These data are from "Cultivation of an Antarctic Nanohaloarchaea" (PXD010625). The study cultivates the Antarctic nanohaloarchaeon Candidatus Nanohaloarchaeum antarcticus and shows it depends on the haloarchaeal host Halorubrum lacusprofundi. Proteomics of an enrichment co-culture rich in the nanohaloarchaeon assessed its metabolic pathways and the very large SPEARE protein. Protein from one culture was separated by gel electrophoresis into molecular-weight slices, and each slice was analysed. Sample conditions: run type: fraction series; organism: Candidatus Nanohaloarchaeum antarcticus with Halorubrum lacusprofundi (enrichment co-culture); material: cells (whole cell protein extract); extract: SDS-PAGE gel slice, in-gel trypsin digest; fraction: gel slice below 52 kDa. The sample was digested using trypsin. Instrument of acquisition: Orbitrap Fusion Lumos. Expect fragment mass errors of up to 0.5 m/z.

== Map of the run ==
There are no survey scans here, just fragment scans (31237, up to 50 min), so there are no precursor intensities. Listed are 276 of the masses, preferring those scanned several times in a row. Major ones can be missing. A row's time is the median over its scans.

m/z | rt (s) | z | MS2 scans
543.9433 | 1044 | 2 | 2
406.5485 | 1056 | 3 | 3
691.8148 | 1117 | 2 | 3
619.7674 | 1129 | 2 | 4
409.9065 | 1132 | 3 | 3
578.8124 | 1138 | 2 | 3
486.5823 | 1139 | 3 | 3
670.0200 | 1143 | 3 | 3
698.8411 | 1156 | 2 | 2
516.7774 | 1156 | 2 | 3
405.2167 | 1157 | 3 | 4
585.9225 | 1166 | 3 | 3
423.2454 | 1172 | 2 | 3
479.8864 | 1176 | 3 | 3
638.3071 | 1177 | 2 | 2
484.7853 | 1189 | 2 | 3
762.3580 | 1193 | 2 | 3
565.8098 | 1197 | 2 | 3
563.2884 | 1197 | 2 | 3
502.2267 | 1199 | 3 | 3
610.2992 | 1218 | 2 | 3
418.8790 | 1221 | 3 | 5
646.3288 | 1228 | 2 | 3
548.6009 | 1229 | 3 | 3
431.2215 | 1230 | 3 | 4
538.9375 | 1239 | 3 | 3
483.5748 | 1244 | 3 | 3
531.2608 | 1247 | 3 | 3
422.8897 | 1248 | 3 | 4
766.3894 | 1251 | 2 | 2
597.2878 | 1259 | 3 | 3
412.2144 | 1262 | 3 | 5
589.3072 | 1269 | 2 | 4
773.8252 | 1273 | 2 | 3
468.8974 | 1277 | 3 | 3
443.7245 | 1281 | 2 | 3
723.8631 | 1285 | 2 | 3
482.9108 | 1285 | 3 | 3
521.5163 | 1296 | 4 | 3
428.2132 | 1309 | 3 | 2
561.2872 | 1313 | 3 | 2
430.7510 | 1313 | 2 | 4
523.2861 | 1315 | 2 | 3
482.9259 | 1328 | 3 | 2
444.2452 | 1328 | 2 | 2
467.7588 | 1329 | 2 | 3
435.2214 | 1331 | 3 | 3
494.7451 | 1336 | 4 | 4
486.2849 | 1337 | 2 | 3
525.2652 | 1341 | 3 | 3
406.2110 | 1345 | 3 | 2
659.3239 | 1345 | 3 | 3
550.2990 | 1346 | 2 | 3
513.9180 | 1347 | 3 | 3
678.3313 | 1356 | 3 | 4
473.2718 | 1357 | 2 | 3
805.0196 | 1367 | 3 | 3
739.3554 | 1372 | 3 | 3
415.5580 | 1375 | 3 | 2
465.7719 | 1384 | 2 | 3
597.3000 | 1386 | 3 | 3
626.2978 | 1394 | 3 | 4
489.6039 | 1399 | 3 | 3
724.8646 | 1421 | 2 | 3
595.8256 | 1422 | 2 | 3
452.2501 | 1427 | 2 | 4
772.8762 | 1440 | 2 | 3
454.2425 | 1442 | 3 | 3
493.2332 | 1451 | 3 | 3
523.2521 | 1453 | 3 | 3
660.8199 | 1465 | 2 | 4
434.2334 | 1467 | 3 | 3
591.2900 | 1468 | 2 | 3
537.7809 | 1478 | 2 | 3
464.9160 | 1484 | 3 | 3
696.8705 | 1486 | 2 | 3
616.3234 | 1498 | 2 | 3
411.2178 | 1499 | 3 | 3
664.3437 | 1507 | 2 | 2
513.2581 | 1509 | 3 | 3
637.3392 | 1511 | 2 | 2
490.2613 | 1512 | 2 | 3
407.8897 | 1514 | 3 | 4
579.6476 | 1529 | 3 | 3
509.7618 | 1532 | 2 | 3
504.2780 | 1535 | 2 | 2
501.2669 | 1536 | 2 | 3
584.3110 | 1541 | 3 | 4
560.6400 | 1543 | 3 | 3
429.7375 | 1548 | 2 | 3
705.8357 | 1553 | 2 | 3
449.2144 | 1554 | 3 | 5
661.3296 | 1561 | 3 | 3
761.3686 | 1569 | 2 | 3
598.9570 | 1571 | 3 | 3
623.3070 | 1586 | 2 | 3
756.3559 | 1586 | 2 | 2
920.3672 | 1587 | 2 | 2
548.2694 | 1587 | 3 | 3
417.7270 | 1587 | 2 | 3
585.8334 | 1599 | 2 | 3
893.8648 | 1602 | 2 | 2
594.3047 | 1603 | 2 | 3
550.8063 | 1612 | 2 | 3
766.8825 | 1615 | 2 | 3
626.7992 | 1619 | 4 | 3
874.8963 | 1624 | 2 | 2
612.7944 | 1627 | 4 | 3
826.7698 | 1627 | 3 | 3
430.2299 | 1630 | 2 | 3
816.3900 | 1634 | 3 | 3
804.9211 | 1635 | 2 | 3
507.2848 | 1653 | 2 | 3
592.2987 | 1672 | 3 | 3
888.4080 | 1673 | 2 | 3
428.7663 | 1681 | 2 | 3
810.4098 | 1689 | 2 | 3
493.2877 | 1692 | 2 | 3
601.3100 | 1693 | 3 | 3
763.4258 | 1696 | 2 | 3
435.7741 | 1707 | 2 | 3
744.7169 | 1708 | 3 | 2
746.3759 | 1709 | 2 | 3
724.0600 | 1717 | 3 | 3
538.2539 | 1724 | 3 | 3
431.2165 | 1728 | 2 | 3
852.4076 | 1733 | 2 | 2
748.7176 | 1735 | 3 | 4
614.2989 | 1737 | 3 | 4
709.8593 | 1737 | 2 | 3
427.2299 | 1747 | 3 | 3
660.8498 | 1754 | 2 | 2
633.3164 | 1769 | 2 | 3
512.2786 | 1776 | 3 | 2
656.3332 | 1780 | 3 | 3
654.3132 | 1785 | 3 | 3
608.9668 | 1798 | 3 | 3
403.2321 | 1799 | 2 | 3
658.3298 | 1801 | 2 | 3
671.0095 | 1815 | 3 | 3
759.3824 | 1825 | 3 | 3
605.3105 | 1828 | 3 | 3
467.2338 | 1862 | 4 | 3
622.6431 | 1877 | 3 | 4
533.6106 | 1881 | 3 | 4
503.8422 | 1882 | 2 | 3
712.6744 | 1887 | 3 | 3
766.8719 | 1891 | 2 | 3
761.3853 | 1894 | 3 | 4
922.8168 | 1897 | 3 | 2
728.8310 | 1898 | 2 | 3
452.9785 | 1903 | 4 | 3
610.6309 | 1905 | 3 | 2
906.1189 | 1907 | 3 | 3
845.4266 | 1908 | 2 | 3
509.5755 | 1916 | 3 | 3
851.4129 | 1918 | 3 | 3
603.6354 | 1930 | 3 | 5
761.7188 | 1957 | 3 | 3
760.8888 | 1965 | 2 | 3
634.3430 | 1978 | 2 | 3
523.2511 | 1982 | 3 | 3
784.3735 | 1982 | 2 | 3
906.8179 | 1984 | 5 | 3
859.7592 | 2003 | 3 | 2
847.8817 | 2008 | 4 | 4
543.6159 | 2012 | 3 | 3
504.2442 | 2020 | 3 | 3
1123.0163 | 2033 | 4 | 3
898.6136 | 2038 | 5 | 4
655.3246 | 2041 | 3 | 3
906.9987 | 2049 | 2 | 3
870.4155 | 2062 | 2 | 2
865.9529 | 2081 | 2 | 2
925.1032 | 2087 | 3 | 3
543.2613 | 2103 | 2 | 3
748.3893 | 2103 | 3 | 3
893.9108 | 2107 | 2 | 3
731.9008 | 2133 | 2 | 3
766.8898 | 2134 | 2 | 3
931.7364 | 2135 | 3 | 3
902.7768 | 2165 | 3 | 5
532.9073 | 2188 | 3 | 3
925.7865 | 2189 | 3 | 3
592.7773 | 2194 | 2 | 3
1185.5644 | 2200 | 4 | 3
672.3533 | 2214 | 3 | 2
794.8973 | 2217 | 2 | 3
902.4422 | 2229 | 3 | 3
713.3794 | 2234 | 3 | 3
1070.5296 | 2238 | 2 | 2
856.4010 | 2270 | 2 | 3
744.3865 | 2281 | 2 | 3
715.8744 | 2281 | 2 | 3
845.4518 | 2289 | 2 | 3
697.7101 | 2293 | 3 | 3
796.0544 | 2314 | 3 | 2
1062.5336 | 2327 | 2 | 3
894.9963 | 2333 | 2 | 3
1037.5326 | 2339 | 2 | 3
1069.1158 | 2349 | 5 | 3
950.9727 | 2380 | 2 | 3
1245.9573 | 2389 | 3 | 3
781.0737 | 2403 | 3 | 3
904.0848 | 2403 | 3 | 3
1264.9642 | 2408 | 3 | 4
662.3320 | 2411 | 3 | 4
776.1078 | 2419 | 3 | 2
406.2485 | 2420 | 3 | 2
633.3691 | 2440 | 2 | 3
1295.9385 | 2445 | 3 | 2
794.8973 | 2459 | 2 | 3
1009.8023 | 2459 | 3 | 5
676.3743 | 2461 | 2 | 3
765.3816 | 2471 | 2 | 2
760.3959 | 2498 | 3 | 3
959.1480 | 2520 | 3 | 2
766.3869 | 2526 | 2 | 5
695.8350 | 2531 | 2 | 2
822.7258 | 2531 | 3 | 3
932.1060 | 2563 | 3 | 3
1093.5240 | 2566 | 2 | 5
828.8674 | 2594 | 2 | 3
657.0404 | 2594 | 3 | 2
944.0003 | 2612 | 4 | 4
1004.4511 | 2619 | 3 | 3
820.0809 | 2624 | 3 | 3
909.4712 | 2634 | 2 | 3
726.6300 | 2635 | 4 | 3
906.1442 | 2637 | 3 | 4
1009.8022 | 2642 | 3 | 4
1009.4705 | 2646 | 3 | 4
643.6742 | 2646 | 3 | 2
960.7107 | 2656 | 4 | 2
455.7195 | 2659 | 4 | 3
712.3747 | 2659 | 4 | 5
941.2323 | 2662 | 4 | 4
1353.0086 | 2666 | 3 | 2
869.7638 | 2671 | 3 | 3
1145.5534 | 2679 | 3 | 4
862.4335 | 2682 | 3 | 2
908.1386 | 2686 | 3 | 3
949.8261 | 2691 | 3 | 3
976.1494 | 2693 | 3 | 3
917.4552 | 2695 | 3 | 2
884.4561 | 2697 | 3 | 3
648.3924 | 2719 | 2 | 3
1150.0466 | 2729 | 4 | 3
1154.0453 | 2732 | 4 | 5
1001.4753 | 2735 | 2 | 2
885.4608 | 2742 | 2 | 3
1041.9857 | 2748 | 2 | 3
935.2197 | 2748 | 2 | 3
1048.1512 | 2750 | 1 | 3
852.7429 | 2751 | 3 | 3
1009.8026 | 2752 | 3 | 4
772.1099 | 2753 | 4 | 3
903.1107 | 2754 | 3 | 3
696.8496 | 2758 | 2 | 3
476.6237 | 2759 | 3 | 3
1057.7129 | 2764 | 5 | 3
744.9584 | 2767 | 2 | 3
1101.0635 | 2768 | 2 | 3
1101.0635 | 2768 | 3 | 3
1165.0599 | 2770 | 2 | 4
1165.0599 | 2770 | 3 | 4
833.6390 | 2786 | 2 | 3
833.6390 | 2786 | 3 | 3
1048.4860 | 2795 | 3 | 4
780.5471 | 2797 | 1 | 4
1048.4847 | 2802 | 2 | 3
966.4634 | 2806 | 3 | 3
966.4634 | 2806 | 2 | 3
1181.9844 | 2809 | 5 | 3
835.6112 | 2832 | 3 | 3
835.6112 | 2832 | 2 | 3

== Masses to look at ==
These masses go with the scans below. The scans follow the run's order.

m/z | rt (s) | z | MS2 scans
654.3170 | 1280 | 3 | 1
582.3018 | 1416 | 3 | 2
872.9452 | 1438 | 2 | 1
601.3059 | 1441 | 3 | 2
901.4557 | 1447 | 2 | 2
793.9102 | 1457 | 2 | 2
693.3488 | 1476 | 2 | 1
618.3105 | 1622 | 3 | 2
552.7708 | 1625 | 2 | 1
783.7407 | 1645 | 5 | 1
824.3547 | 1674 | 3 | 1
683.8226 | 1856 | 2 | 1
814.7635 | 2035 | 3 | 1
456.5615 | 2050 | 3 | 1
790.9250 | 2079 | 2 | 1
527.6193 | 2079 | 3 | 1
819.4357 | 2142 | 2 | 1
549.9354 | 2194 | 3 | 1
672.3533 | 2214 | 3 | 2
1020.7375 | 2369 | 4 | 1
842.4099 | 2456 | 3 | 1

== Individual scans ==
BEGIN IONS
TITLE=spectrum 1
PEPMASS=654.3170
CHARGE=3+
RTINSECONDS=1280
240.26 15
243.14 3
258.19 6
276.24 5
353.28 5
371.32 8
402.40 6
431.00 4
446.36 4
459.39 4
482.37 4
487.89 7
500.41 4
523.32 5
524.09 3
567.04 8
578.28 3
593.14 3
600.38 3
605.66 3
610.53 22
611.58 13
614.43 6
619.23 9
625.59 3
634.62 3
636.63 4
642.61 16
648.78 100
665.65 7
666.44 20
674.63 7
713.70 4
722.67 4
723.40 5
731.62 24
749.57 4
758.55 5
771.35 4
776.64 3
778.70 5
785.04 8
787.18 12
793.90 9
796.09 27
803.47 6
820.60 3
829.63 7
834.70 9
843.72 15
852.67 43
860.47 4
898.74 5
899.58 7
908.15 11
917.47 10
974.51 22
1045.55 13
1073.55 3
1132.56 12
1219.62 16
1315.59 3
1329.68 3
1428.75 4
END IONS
Ions assigned:
276.24 → y2
446.36 → y4
666.44 → y6
803.47 → y7
402.40 → y7^2
860.47 → y8
917.47 → y9
459.39 → y9^2
974.51 → y10
1045.55 → y11
1132.56 → y12
567.04 → y12^2
1219.62 → y13
610.53 → y13^2
731.62 → y15^2
796.09 → y16^2
852.67 → y17^2
371.32 → b3
500.41 → b4
614.43 → b5
758.55 → b15^2
793.90 → b16^2
908.15 → b18^2
1329.68 → y14-H2O
787.18 → y16-H2O^2
240.26 → b2-H2O
353.28 → b3-H2O
785.04 → b16-H2O^2
834.70 → b17-H2O^2
843.72 → b17^2 or y17-H2O^2
Sequences that fit: {"EKLENQSSAGGGHGYAVEK": "confident, 99%"}

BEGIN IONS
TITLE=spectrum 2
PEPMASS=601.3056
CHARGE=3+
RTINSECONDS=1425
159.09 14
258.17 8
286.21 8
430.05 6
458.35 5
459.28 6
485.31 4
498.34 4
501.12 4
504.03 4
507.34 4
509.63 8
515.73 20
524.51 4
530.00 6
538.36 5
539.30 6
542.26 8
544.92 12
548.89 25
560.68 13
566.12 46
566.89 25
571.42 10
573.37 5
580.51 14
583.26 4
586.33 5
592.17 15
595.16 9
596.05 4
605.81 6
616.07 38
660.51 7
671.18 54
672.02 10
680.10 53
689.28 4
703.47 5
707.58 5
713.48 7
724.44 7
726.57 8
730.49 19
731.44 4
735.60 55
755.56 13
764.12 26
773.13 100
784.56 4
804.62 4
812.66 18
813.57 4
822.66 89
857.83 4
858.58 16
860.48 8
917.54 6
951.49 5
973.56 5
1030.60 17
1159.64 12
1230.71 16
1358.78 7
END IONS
Ions assigned:
730.49 → y6
858.58 → y7
973.56 → y8
1030.60 → y9
1159.64 → y10
580.51 → y10^2
1230.71 → y11
616.07 → y11^2
1358.78 → y12
680.10 → y12^2
773.13 → y13^2
822.66 → y14^2
548.89 → y14^3
159.09 → b2
258.17 → b3
498.34 → y4-NH3
713.48 → y6-NH3
571.42 → y10-H2O^2
764.12 → y13-H2O^2
515.73 → y9^2 or y13^3
592.17 → b11-H2O^2 or b11-NH3^2
731.44 → y6 M+1
Sequences that fit: {"SAVE(+57.02)QAEGDKQSNIIR": "probable, 90%"}

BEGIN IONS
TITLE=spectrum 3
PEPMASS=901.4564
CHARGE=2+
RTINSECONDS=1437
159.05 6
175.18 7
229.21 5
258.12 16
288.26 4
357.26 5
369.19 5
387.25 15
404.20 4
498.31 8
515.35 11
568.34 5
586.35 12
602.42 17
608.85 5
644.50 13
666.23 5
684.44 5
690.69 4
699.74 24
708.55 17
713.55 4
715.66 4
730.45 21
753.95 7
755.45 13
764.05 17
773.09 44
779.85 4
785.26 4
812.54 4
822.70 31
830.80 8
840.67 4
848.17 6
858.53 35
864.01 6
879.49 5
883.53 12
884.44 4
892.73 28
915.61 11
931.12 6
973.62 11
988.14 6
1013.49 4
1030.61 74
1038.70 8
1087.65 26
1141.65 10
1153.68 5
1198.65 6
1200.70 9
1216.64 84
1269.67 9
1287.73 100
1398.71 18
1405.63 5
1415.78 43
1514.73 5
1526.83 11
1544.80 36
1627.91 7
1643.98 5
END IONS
Same neutral mass as scan 2, in a different charge state and at about the same time. A modification may sit on another residue here, which would move the fragments between the two sites. Shared peaks include scan 2's b2, b3, y6, y7, y8, y9, y13^2 and y14^2.
Ions assigned:
175.18 → y1
288.26 → y2
602.42 → y5
730.45 → y6
858.53 → y7
973.62 → y8
1030.61 → y9
1216.64 → y10
608.85 → y10^2
1287.73 → y11
1415.78 → y12
708.55 → y12^2
1544.80 → y13
773.09 → y13^2
1643.98 → y14
822.70 → y14^2
159.05 → b2
258.12 → b3
387.25 → b4
586.35 → b6
1200.70 → b11
1514.73 → b14
1627.91 → b15
713.55 → y6-NH3
840.67 → y7-H2O
1198.65 → y10-H2O
1398.71 → y12-NH3
1526.83 → y13-H2O
764.05 → y13-H2O^2
369.19 → b4-H2O
568.34 → b6-H2O
755.45 → b7-NH3
812.54 → b8-NH3
515.35 → b5 or y4
644.50 → y11^2 or b12^2
1269.67 → y11-H2O or b12-H2O
892.73 → parent-H2O^2
Sequences that fit: {"SAVEQAE(+57.02)GDKQSNIIR": "likely, 65%", "SAVEQAEGD(+57.02)KQSNIIR": "unlikely, 10%", "something unlisted": "unlikely, 25%"}

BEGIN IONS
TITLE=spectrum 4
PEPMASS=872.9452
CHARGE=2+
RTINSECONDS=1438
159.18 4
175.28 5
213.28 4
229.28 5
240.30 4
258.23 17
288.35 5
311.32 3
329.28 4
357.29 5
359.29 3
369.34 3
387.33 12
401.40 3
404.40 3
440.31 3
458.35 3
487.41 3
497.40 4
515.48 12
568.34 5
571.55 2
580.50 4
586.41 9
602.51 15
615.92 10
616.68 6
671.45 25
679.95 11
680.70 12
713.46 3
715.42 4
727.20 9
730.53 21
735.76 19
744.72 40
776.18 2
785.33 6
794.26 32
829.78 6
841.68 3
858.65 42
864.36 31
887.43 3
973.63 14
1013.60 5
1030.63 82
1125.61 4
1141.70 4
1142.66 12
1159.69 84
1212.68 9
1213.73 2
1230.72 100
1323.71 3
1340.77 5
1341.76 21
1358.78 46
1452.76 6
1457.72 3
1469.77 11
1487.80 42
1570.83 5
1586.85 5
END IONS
Against scan 2, this peptide measures about 57.02 Da lighter. The peaks in common include that scan's y7, y8, y9, y10, y10^2, y11, y12 and y12^2. Shifted by that mass, divided by the ion's charge: that scan's y13^2 to 744.72, y14^2 to 794.26.
Ions assigned:
175.28 → y1
288.35 → y2
401.40 → y3
515.48 → y4
602.51 → y5
730.53 → y6
858.65 → y7
973.63 → y8
1030.63 → y9
1159.69 → y10
580.50 → y10^2
1230.72 → y11
1358.78 → y12
679.95 → y12^2
1487.80 → y13
744.72 → y13^2
1586.85 → y14
794.26 → y14^2
829.78 → y15^2
159.18 → b2
258.23 → b3
387.33 → b4
586.41 → b6
715.42 → b7
887.43 → b9
1457.72 → b14
1570.83 → b15
713.46 → y6-NH3
841.68 → y7-NH3
1013.60 → y9-NH3
1141.70 → y10-H2O
1142.66 → y10-NH3
571.55 → y10-H2O^2
1340.77 → y12-H2O
1341.76 → y12-NH3
1469.77 → y13-H2O
735.76 → y13-H2O^2
240.30 → b3-H2O
369.34 → b4-H2O
568.34 → b6-H2O
1125.61 → b11-H2O
1212.68 → b12-H2O
359.29 → a4
615.92 → y11^2 or b12^2
864.36 → parent-H2O^2
Sequences that fit: {"SAVEQAEGDKQSNIIR": "confident, 99%"}

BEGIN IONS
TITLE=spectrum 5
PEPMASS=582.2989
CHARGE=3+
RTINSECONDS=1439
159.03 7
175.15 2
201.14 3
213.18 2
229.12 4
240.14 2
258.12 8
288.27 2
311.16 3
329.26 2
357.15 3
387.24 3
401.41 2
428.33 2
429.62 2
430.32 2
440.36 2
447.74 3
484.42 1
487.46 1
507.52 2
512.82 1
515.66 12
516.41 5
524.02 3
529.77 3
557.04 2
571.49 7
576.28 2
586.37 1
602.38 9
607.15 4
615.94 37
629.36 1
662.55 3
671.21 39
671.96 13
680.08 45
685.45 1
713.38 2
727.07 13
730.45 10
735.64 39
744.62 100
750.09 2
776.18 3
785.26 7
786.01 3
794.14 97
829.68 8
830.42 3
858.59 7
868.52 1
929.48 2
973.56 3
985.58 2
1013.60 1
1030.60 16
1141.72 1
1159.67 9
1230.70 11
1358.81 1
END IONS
Same neutral mass as scan 4, at another charge and at about the same time. Shared peaks include scan 4's y8, y9, y10, y12, y12^2, y13^2, y14^2 and y15^2.
Ions assigned:
288.27 → y2
401.41 → y3
201.14 → y3^2
602.38 → y5
730.45 → y6
858.59 → y7
973.56 → y8
1030.60 → y9
515.66 → y9^2
1159.67 → y10
1358.81 → y12
680.08 → y12^2
744.62 → y13^2
794.14 → y14^2
529.77 → y14^3
829.68 → y15^2
159.03 → b2
387.24 → b4
586.37 → b6
786.01 → b15^2
571.49 → y10-H2O^2
735.64 → y13-H2O^2
615.94 → b12^2 or y11^2
1230.70 → y11 or b12
Sequences that fit: {"SAVEQAEGDKQSNIIR": "confident, 99%"}

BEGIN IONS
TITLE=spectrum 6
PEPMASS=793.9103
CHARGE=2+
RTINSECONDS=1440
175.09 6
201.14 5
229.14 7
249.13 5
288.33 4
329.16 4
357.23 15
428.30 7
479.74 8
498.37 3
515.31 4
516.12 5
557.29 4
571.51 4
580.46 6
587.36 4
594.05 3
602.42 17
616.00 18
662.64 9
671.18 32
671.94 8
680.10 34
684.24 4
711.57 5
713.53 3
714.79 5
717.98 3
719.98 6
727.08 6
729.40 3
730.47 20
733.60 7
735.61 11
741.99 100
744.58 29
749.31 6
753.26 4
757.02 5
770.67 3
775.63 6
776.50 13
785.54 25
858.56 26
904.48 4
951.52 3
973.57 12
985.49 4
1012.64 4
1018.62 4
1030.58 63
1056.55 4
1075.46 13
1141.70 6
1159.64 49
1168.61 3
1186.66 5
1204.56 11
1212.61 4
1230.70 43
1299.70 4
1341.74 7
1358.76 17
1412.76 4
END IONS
Against scan 5, the neutral mass is about 158.07 Da lighter. Shared peaks include that scan's y6, y7, y8, y9, y10, y12, y12^2 and y13^2. Shifted by that mass: scan 5's b4 to 229.14 (b2 here), b6 to 428.30 (b4 here).
Ions assigned:
175.09 → y1
288.33 → y2
515.31 → y4
602.42 → y5
730.47 → y6
858.56 → y7
973.57 → y8
1030.58 → y9
1159.64 → y10
580.46 → y10^2
1230.70 → y11
616.00 → y11^2
1358.76 → y12
680.10 → y12^2
744.58 → y13^2
229.14 → b2
357.23 → b3
428.30 → b4
557.29 → b5
729.40 → b7
985.49 → b9
1186.66 → b11
1299.70 → b12
1412.76 → b13
498.37 → y4-NH3
713.53 → y6-NH3
1012.64 → y9-H2O
1141.70 → y10-H2O
1212.61 → y11-H2O
1341.74 → y12-NH3
671.18 → y12-H2O^2
735.61 → y13-H2O^2
1168.61 → b11-H2O
201.14 → a2
329.16 → a3
Sequences that fit: {"VEQAEGDKQSNIIR": "confident, 99%"}

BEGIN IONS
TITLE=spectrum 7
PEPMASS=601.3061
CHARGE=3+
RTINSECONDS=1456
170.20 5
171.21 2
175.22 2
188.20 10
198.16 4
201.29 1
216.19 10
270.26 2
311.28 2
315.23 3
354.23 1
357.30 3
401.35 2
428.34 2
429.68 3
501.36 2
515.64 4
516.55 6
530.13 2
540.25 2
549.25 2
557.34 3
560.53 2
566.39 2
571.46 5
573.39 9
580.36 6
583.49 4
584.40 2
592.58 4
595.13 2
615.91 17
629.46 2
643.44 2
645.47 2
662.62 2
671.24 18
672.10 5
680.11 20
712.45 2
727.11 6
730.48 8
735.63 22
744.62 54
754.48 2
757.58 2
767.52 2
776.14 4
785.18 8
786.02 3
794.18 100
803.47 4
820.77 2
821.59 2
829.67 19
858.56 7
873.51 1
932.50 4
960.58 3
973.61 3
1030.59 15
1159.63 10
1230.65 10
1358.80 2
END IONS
Same precursor as scan 2. A modification may sit on another residue here, which would move the fragments between the two sites. Recurring here: that scan's y8, y9, y10, y10^2, y11, y11^2, y12 and y12^2.
Ions assigned:
175.22 → y1
401.35 → y3
730.48 → y6
858.56 → y7
973.61 → y8
1030.59 → y9
1159.63 → y10
580.36 → y10^2
1230.65 → y11
615.91 → y11^2
1358.80 → y12
680.11 → y12^2
744.62 → y13^2
794.18 → y14^2
829.67 → y15^2
216.19 → b2
315.23 → b3
571.46 → y10-H2O^2
735.63 → y13-H2O^2
785.18 → y14-H2O^2
198.16 → b2-H2O
188.20 → a2
671.24 → y12-H2O^2 or y12-NH3^2
Sequences that fit: {"(+57.02)-SAVEQAEGDKQSNIIR": "likely, 65%", "something unlisted": "unlikely, 35%"}

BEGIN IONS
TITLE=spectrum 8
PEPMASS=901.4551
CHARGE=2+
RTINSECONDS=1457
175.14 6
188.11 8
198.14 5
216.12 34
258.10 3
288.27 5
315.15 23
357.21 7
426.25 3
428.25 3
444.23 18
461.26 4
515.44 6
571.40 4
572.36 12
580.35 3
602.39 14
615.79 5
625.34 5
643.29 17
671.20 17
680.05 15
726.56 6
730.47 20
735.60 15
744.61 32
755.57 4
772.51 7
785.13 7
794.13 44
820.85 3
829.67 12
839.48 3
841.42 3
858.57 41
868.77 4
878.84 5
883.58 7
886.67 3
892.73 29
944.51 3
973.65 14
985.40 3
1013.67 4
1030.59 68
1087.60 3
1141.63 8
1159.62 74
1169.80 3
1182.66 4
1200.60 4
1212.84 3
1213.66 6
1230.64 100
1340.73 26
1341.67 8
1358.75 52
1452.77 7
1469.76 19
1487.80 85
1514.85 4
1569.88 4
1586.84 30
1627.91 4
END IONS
Same neutral mass as scan 2, at another charge. A modification may sit on another residue here, which would move the fragments between the two sites. Shared peaks include that scan's y8, y9, y10, y10^2, y11, y11^2, y12 and y12^2.
Ions assigned:
175.14 → y1
288.27 → y2
515.44 → y4
602.39 → y5
730.47 → y6
858.57 → y7
973.65 → y8
1030.59 → y9
1159.62 → y10
580.35 → y10^2
1230.64 → y11
615.79 → y11^2
1358.75 → y12
680.05 → y12^2
1487.80 → y13
744.61 → y13^2
1586.84 → y14
794.13 → y14^2
829.67 → y15^2
216.12 → b2
315.15 → b3
444.23 → b4
572.36 → b5
643.29 → b6
772.51 → b7
944.51 → b9
1200.60 → b11
1514.85 → b14
1627.91 → b15
841.42 → y7-NH3
1013.67 → y9-NH3
1141.63 → y10-H2O
571.40 → y10-H2O^2
1213.66 → y11-NH3
1340.73 → y12-H2O
1469.76 → y13-H2O
735.60 → y13-H2O^2
1569.88 → y14-NH3
198.14 → b2-H2O
426.25 → b4-H2O
625.34 → b6-H2O
1182.66 → b11-H2O
188.11 → a2
892.73 → parent-H2O^2
Sequences that fit: {"(+57.02)-SAVEQAEGDKQSNIIR": "likely, 70%", "something unlisted": "unlikely, 30%"}

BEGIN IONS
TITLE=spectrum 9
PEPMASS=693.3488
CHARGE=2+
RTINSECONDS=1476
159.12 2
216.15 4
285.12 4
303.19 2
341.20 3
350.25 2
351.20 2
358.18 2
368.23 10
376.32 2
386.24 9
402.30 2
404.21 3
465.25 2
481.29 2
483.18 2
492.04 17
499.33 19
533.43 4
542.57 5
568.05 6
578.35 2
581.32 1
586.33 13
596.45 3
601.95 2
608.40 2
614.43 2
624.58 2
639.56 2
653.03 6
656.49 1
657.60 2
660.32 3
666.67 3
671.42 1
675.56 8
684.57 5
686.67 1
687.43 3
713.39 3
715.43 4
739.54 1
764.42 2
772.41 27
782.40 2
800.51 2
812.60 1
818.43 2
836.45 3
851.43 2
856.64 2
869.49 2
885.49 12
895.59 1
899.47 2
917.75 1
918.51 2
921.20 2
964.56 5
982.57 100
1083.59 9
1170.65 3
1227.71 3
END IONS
Ions assigned:
402.30 → y4
499.33 → y5
586.33 → y6
715.43 → y7
358.18 → y7^2
772.41 → y8
885.49 → y9
982.57 → y10
492.04 → y10^2
1083.59 → y11
542.57 → y11^2
1170.65 → y12
1227.71 → y13
216.15 → b3
404.21 → b5
671.42 → b8
964.56 → y10-H2O
533.43 → y11-H2O^2
285.12 → b4-H2O
386.24 → b5-H2O
596.45 → b7-H2O
684.57 → parent-H2O^2
Sequences that fit: {"TGGSTPLGESPPSAK": "confident, 99%"}

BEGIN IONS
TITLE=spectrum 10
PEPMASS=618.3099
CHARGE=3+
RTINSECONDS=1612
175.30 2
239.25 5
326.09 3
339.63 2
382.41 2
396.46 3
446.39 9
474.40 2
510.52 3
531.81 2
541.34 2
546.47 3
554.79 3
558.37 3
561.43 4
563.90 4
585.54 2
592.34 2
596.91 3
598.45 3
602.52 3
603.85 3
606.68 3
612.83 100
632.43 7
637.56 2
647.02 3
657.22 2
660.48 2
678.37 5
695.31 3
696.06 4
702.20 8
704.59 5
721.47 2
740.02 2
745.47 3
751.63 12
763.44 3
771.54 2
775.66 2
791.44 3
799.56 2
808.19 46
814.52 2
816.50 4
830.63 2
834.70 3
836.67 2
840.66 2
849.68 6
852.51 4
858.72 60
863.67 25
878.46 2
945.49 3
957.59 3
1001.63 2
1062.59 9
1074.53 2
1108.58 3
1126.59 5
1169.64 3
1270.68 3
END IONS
Ions assigned:
175.30 → y1
446.39 → y4
561.43 → y5
632.43 → y6
745.47 → y7
816.50 → y8
945.49 → y9
1074.53 → y10
702.20 → y13^2
751.63 → y14^2
808.19 → y15^2
858.72 → y16^2
239.25 → b2
1108.58 → b10
647.02 → b12^2
704.59 → b13^2
740.02 → b14^2
775.66 → b15^2
Sequences that fit: {"HTLVGRDEEALADAAER": "confident, 99%"}

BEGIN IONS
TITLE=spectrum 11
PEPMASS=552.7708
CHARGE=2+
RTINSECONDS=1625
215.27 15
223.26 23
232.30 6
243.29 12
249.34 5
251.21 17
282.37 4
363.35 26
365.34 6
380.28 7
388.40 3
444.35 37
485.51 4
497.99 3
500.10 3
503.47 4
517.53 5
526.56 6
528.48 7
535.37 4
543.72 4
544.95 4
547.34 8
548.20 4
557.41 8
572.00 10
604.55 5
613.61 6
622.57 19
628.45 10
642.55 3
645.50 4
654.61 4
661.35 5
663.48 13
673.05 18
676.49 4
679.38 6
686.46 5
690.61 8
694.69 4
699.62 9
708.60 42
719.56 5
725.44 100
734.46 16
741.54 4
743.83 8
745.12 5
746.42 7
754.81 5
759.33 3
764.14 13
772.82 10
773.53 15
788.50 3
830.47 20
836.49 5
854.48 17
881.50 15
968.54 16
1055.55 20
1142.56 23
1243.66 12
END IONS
Ions assigned:
232.30 → y2
444.35 → y4
557.41 → y5
628.45 → y6
725.44 → y7
363.35 → y7^2
854.48 → y8
251.21 → b2
380.28 → b3
661.35 → b6
215.27 → y2-NH3
836.49 → y8-H2O
223.26 → a2
Sequences that fit: {"SYEPAIPDGR": "probable, 90%"}

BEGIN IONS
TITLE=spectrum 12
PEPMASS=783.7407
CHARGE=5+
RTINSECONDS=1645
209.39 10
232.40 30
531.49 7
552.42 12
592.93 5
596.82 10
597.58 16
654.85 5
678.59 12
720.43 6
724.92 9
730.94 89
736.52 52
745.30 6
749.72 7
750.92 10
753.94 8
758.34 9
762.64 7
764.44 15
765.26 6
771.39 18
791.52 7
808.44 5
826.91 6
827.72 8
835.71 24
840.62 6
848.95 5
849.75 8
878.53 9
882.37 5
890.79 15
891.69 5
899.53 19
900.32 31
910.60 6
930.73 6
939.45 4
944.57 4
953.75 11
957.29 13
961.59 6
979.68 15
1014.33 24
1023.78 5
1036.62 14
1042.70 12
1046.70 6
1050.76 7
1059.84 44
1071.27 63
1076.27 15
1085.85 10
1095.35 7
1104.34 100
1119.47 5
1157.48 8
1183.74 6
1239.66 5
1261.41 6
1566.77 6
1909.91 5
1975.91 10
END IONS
Ions assigned: -
Sequences that fit: no confident match

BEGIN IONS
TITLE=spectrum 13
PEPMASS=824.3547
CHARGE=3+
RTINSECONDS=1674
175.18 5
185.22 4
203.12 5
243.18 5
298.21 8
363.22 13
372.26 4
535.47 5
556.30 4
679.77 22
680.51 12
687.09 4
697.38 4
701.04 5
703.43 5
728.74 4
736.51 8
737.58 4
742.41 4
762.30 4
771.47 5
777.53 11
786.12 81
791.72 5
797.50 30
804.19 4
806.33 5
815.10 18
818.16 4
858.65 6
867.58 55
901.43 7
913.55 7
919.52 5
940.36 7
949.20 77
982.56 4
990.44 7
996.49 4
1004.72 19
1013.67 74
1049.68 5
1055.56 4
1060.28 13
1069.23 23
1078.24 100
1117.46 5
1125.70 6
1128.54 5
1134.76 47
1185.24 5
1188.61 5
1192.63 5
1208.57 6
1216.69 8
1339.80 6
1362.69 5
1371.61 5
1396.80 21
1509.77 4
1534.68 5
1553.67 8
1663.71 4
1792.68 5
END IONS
Ions assigned:
363.22 → y3
742.41 → y6
913.55 → y8
535.47 → y9^2
679.77 → y11^2
786.12 → y13^2
867.58 → y14^2
949.20 → y15^2
1013.67 → y16^2
1078.24 → y17^2
1134.76 → y18^2
1185.24 → y19^2
203.12 → b2
1553.67 → y13-NH3
1004.72 → y16-H2O^2
185.22 → b2-H2O
298.21 → b3-H2O
556.30 → b5-H2O
1069.23 → y17-H2O^2 or y9
818.16 → parent-H2O^3
Sequences that fit: {"TTIEEYYPDC(+57.02)ERGNYTDTSR selected as M+1": "confident, 99%"}

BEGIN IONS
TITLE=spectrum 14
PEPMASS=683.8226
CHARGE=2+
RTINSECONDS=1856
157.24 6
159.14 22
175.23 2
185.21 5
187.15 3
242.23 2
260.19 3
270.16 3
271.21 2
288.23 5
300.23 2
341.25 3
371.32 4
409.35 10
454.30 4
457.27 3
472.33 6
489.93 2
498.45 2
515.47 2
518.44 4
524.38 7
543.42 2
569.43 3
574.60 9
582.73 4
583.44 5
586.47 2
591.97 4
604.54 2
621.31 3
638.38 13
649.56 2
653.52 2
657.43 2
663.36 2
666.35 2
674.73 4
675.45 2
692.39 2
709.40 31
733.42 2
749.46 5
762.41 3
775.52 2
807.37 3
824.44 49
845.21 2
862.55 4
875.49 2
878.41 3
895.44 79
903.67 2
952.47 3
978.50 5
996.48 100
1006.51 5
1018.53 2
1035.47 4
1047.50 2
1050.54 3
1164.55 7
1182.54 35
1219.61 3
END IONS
Ions assigned:
175.23 → y1
409.35 → y3
524.38 → y4
638.38 → y5
709.40 → y6
824.44 → y7
895.44 → y8
996.48 → y9
1182.54 → y10
591.97 → y10^2
185.21 → b2
371.32 → b3
472.33 → b4
543.42 → b5
621.31 → y5-NH3
692.39 → y6-NH3
807.37 → y7-NH3
878.41 → y8-NH3
978.50 → y9-H2O
454.30 → b4-H2O
159.14 → immonium W
Sequences that fit: {"ALWTADANDYAR": "confident, 99%"}

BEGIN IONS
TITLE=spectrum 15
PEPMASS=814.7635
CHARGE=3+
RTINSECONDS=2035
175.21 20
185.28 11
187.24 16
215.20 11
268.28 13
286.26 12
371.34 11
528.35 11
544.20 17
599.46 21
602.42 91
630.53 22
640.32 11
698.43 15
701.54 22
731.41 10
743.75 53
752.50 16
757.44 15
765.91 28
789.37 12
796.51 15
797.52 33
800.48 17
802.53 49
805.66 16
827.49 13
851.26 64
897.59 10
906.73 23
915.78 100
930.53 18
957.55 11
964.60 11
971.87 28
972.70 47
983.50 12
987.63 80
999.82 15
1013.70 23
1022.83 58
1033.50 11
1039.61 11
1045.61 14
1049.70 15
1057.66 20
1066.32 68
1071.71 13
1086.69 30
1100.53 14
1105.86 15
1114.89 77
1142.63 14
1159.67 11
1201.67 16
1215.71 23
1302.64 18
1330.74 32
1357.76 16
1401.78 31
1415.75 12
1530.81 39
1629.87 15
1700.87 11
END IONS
Ions assigned:
175.21 → y1
630.53 → y6
802.53 → y8
930.53 → y9
987.63 → y10
1086.69 → y11
1215.71 → y12
1330.74 → y13
1401.78 → y14
701.54 → y14^2
1530.81 → y15
765.91 → y15^2
1629.87 → y16
1700.87 → y17
851.26 → y17^2
915.78 → y18^2
971.87 → y19^2
1022.83 → y20^2
1066.32 → y21^2
1114.89 → y22^2
743.75 → y22^3
215.20 → b2
599.46 → y12-H2O^2
1105.86 → y22-H2O^2
1039.61 → b21-H2O^2
187.24 → a2
371.34 → a4
544.20 → y16^3 or y11^2
906.73 → y18-H2O^2 or b18^2
Sequences that fit: {"LTPSTIEAVEADEVGKGDVLATAR": "confident, 99%"}

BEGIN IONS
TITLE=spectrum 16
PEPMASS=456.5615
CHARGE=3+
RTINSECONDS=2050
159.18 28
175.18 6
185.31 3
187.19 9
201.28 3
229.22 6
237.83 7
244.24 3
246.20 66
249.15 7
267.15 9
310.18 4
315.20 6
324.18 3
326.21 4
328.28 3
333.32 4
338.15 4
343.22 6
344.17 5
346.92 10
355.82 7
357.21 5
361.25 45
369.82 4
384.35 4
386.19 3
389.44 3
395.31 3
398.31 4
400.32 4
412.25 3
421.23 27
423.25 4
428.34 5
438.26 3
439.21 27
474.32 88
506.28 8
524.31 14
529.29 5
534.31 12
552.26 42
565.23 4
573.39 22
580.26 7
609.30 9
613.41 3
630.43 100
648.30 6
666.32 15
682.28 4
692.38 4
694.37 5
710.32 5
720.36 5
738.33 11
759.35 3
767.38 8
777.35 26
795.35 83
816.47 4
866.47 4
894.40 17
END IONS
Ions assigned:
175.18 → y1
246.20 → y2
361.25 → y3
474.32 → y4
573.39 → y5
630.43 → y6
816.47 → y7
267.15 → b2
324.18 → b3
439.21 → b4
552.26 → b5
738.33 → b6
369.82 → b6^2
795.35 → b7
398.31 → b7^2
894.40 → b8
229.22 → y2-NH3
343.22 → y3-H2O
249.15 → b2-H2O
421.23 → b4-H2O
534.31 → b5-H2O
720.36 → b6-H2O
777.35 → b7-H2O
524.31 → a5
767.38 → a7
159.18 → immonium W
Sequences that fit: {"EHGDLWGVLDAR": "confident, 99%"}

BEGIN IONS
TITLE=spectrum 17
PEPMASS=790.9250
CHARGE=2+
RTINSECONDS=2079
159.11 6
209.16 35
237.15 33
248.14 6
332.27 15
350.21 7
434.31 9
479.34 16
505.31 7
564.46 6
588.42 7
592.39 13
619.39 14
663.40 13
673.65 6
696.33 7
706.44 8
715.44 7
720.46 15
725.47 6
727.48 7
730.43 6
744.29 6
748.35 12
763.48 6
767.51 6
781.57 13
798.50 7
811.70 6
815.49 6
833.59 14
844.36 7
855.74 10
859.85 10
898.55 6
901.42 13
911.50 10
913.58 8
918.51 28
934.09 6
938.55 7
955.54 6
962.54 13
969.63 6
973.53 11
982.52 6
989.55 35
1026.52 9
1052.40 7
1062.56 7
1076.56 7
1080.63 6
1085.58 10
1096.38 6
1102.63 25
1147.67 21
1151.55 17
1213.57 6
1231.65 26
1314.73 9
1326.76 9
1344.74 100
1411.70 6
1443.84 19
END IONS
Ions assigned:
248.14 → y2
434.31 → y3
505.31 → y4
619.39 → y5
748.35 → y6
918.51 → y8
989.55 → y9
1102.63 → y10
1231.65 → y11
1344.74 → y12
1443.84 → y13
237.15 → b2
350.21 → b3
479.34 → b4
592.39 → b5
663.40 → b6
720.46 → b7
833.59 → b8
962.54 → b9
1076.56 → b10
1147.67 → b11
730.43 → y6-H2O
901.42 → y8-NH3
1085.58 → y10-NH3
1213.57 → y11-H2O
1326.76 → y12-H2O
332.27 → b3-H2O
815.49 → b8-H2O
209.16 → a2
564.46 → a5
159.11 → immonium W
Sequences that fit: {"HVLELAGIENAWTK": "confident, 99%"}

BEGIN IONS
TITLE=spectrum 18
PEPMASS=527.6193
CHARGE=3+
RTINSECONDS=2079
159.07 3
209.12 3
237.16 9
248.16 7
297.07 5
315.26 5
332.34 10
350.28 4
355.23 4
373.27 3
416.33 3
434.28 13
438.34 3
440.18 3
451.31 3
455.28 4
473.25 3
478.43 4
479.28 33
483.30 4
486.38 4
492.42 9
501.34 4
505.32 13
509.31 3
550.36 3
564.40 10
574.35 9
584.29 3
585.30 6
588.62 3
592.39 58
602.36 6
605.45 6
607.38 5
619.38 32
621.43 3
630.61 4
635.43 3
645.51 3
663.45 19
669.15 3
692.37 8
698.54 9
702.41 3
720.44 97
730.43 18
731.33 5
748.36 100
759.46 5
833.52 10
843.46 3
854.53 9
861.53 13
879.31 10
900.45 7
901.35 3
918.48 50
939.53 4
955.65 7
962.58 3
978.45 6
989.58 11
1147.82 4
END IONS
The same neutral mass as scan 17, in a different charge state and at about the same time. Shared peaks include scan 17's b9, y2, y3, y4, y5, y6, y8 and y9.
Ions assigned:
248.16 → y2
434.28 → y3
505.32 → y4
619.38 → y5
748.36 → y6
861.53 → y7
918.48 → y8
989.58 → y9
237.16 → b2
350.28 → b3
479.28 → b4
592.39 → b5
663.45 → b6
720.44 → b7
833.52 → b8
962.58 → b9
416.33 → y3-H2O
602.36 → y5-NH3
730.43 → y6-H2O
843.46 → y7-H2O
900.45 → y8-H2O
702.41 → b7-H2O
564.40 → a5
635.43 → a6
332.34 → b6^2 or b3-H2O
574.35 → b11^2 or b5-H2O
159.07 → immonium W
901.35 → y8-H2O M+1
Sequences that fit: {"HVLELAGIENAWTK": "confident, 99%"}

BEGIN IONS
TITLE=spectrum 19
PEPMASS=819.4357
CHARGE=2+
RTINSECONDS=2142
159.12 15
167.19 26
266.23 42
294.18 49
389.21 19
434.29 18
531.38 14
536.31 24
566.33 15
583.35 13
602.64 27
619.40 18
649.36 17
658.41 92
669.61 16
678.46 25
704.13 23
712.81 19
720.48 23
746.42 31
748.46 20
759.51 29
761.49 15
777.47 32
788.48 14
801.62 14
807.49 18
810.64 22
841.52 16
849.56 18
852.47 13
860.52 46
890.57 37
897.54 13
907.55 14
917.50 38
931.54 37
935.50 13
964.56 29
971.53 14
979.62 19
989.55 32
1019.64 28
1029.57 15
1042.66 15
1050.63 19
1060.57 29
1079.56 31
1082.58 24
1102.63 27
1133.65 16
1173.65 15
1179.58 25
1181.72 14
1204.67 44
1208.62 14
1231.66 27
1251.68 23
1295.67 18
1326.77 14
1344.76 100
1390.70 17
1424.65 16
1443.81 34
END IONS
Relative to scan 18, this peptide measures about 57.02 Da heavier. Shared peaks include scan 18's y3, y5, y6 and y9. Shifted by that mass: scan 18's b2 to 294.18, b4 to 536.31, b5 to 649.36, b6 to 720.48, b7 to 777.47.
Ions assigned:
434.29 → y3
619.40 → y5
748.46 → y6
989.55 → y9
1102.63 → y10
1231.66 → y11
1344.76 → y12
1443.81 → y13
294.18 → b2
536.31 → b4
649.36 → b5
720.48 → b6
777.47 → b7
890.57 → b8
1019.64 → b9
1133.65 → b10
1204.67 → b11
1390.70 → b12
746.42 → b13^2
971.53 → y9-H2O
1326.77 → y12-H2O
759.51 → b7-H2O
167.19 → a1
266.23 → a2
389.21 → b3-H2O or b7^2
810.64 → parent-H2O^2
159.12 → immonium W
Sequences that fit: {"H(+57.02)VLELAGIENAWTK": "likely, 65%", "(+57.02)-HVLELAGIENAWTK": "unlikely, 20%"}

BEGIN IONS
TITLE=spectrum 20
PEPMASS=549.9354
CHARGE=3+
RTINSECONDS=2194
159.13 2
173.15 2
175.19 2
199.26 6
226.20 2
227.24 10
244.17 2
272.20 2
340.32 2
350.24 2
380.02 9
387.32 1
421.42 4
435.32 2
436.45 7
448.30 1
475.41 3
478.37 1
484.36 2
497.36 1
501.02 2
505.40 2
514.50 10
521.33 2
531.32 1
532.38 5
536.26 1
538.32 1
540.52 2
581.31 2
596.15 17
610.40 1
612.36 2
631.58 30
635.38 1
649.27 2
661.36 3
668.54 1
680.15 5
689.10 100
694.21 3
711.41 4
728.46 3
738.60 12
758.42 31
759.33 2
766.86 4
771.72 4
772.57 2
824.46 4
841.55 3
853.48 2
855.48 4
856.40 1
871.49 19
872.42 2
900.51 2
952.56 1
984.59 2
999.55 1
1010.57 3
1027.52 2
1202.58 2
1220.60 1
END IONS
Ions assigned:
728.46 → y5
841.55 → y6
514.50 → y7^2
596.15 → y8^2
631.58 → y9^2
689.10 → y10^2
738.60 → y11^2
766.86 → y12^2
173.15 → b2
272.20 → b3
711.41 → y5-NH3
824.46 → y6-NH3
1010.57 → y7-NH3
505.40 → y7-H2O^2
244.17 → a3
Sequences that fit: {"DGVDAYWIYSFRR": "confident, 99%"}

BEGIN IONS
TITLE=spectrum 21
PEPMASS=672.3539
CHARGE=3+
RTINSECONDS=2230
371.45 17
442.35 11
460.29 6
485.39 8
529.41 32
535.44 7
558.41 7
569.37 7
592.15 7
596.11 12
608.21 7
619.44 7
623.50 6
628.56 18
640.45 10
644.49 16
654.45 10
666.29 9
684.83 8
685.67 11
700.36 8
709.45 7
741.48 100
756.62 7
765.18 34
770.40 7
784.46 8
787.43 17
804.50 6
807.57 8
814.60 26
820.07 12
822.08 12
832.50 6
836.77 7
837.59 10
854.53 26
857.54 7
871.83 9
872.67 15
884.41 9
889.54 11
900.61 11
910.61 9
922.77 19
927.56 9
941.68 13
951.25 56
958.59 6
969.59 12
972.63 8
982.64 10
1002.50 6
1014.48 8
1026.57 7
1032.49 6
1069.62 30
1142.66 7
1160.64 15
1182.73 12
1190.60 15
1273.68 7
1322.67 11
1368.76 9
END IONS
Ions assigned:
442.35 → y4
529.41 → y5
644.49 → y6
741.48 → y7
371.45 → y7^2
854.53 → y8
982.64 → y9
1069.62 → y10
535.44 → y10^2
1182.73 → y11
592.15 → y11^2
1368.76 → y12
684.83 → y12^2
765.18 → y13^2
814.60 → y14^2
922.77 → y16^2
951.25 → y17^2
832.50 → b7
1032.49 → b9
1160.64 → b10
1273.68 → b11
837.59 → y8-NH3
927.56 → b8-H2O
1014.48 → b9-H2O
1142.66 → b10-H2O
804.50 → a7
628.56 → b11-H2O^2 or y17-H2O^3
666.29 → parent-H2O^3
Sequences that fit: {"LGTDVC(+57.02)WLSKLPDSPLGR selected as M+1": "confident, 99%"}

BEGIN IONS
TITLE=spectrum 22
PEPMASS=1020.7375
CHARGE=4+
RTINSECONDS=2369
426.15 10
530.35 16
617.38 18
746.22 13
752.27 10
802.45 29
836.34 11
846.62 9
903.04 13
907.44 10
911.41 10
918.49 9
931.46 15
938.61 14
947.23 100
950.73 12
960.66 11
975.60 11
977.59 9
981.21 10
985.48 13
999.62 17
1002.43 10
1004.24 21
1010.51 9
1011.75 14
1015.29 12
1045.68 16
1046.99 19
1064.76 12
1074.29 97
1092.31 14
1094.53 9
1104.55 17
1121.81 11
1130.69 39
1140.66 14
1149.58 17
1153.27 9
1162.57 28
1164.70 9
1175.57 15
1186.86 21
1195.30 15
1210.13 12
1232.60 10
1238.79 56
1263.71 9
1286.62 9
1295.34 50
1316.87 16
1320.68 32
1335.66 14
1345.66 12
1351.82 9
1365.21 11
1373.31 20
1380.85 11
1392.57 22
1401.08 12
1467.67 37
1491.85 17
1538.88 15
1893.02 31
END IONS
Ions assigned:
530.35 → y5
617.38 → y6
802.45 → y8
931.46 → y9
1162.57 → y12
1320.68 → y14
903.04 → y18^2
960.66 → y19^2
1045.68 → y21^2
1074.29 → y22^2
1130.69 → y23^2
1195.30 → y24^2
1238.79 → y25^2
1295.34 → y26^2
1373.31 → y28^2
907.44 → b9
1149.58 → b11
1335.66 → b12
1392.57 → b13
1491.85 → b14
846.62 → b16^2
1316.87 → b25^2
1380.85 → b26^2
Sequences that fit: {"IGKGEGYSDLEWGVLSELGAVDREAQSASGSEGQSPSGNR": "confident, 99%"}

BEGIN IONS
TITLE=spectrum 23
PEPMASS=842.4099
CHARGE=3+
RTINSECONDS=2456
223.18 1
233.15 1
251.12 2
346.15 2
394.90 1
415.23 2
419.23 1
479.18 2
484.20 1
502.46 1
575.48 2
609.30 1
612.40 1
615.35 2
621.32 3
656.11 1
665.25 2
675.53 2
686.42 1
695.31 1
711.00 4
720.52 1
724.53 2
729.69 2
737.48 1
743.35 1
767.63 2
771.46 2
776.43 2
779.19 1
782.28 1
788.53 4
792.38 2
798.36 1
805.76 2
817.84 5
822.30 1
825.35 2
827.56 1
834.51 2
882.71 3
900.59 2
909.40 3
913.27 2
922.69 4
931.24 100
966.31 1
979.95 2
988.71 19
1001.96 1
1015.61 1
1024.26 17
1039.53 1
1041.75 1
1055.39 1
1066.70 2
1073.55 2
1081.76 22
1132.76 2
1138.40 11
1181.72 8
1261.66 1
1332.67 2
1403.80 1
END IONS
Ions assigned:
788.53 → y7
675.53 → y12^2
711.00 → y13^2
767.63 → y14^2
817.84 → y15^2
882.71 → y16^2
931.24 → y17^2
621.32 → y17^3
988.71 → y18^2
1024.26 → y19^2
1081.76 → y20^2
1138.40 → y21^2
1181.72 → y22^2
1132.76 → y10-NH3
Sequences that fit: {"YSLDADPETLAAEFVDREVGATR": "confident, 99%"}

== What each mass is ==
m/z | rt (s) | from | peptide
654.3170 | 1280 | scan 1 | EKLENQSSAGGGHGYAVEK
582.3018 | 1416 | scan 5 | SAVEQAEGDKQSNIIR
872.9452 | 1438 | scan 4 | SAVEQAEGDKQSNIIR
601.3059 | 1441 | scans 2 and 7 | SAVE(+57.02)QAEGDKQSNIIR
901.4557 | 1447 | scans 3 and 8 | (+57.02)-SAVEQAEGDKQSNIIR (uncertain)
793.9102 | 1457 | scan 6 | VEQAEGDKQSNIIR
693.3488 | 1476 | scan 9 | TGGSTPLGESPPSAK
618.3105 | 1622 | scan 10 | HTLVGRDEEALADAAER
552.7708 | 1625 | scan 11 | SYEPAIPDGR
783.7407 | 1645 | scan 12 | unassigned
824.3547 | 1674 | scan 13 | TTIEEYYPDC(+57.02)ERGNYTDTSR selected as M+1
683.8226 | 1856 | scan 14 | ALWTADANDYAR
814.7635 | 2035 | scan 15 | LTPSTIEAVEADEVGKGDVLATAR
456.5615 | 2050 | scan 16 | EHGDLWGVLDAR
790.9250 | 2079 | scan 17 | HVLELAGIENAWTK
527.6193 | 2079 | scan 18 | HVLELAGIENAWTK
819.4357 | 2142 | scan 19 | H(+57.02)VLELAGIENAWTK (site uncertain)
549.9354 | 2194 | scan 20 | DGVDAYWIYSFRR
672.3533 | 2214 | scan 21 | LGTDVC(+57.02)WLSKLPDSPLGR selected as M+1
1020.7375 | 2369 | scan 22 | IGKGEGYSDLEWGVLSELGAVDREAQSASGSEGQSPSGNR
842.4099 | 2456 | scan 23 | YSLDADPETLAAEFVDREVGATR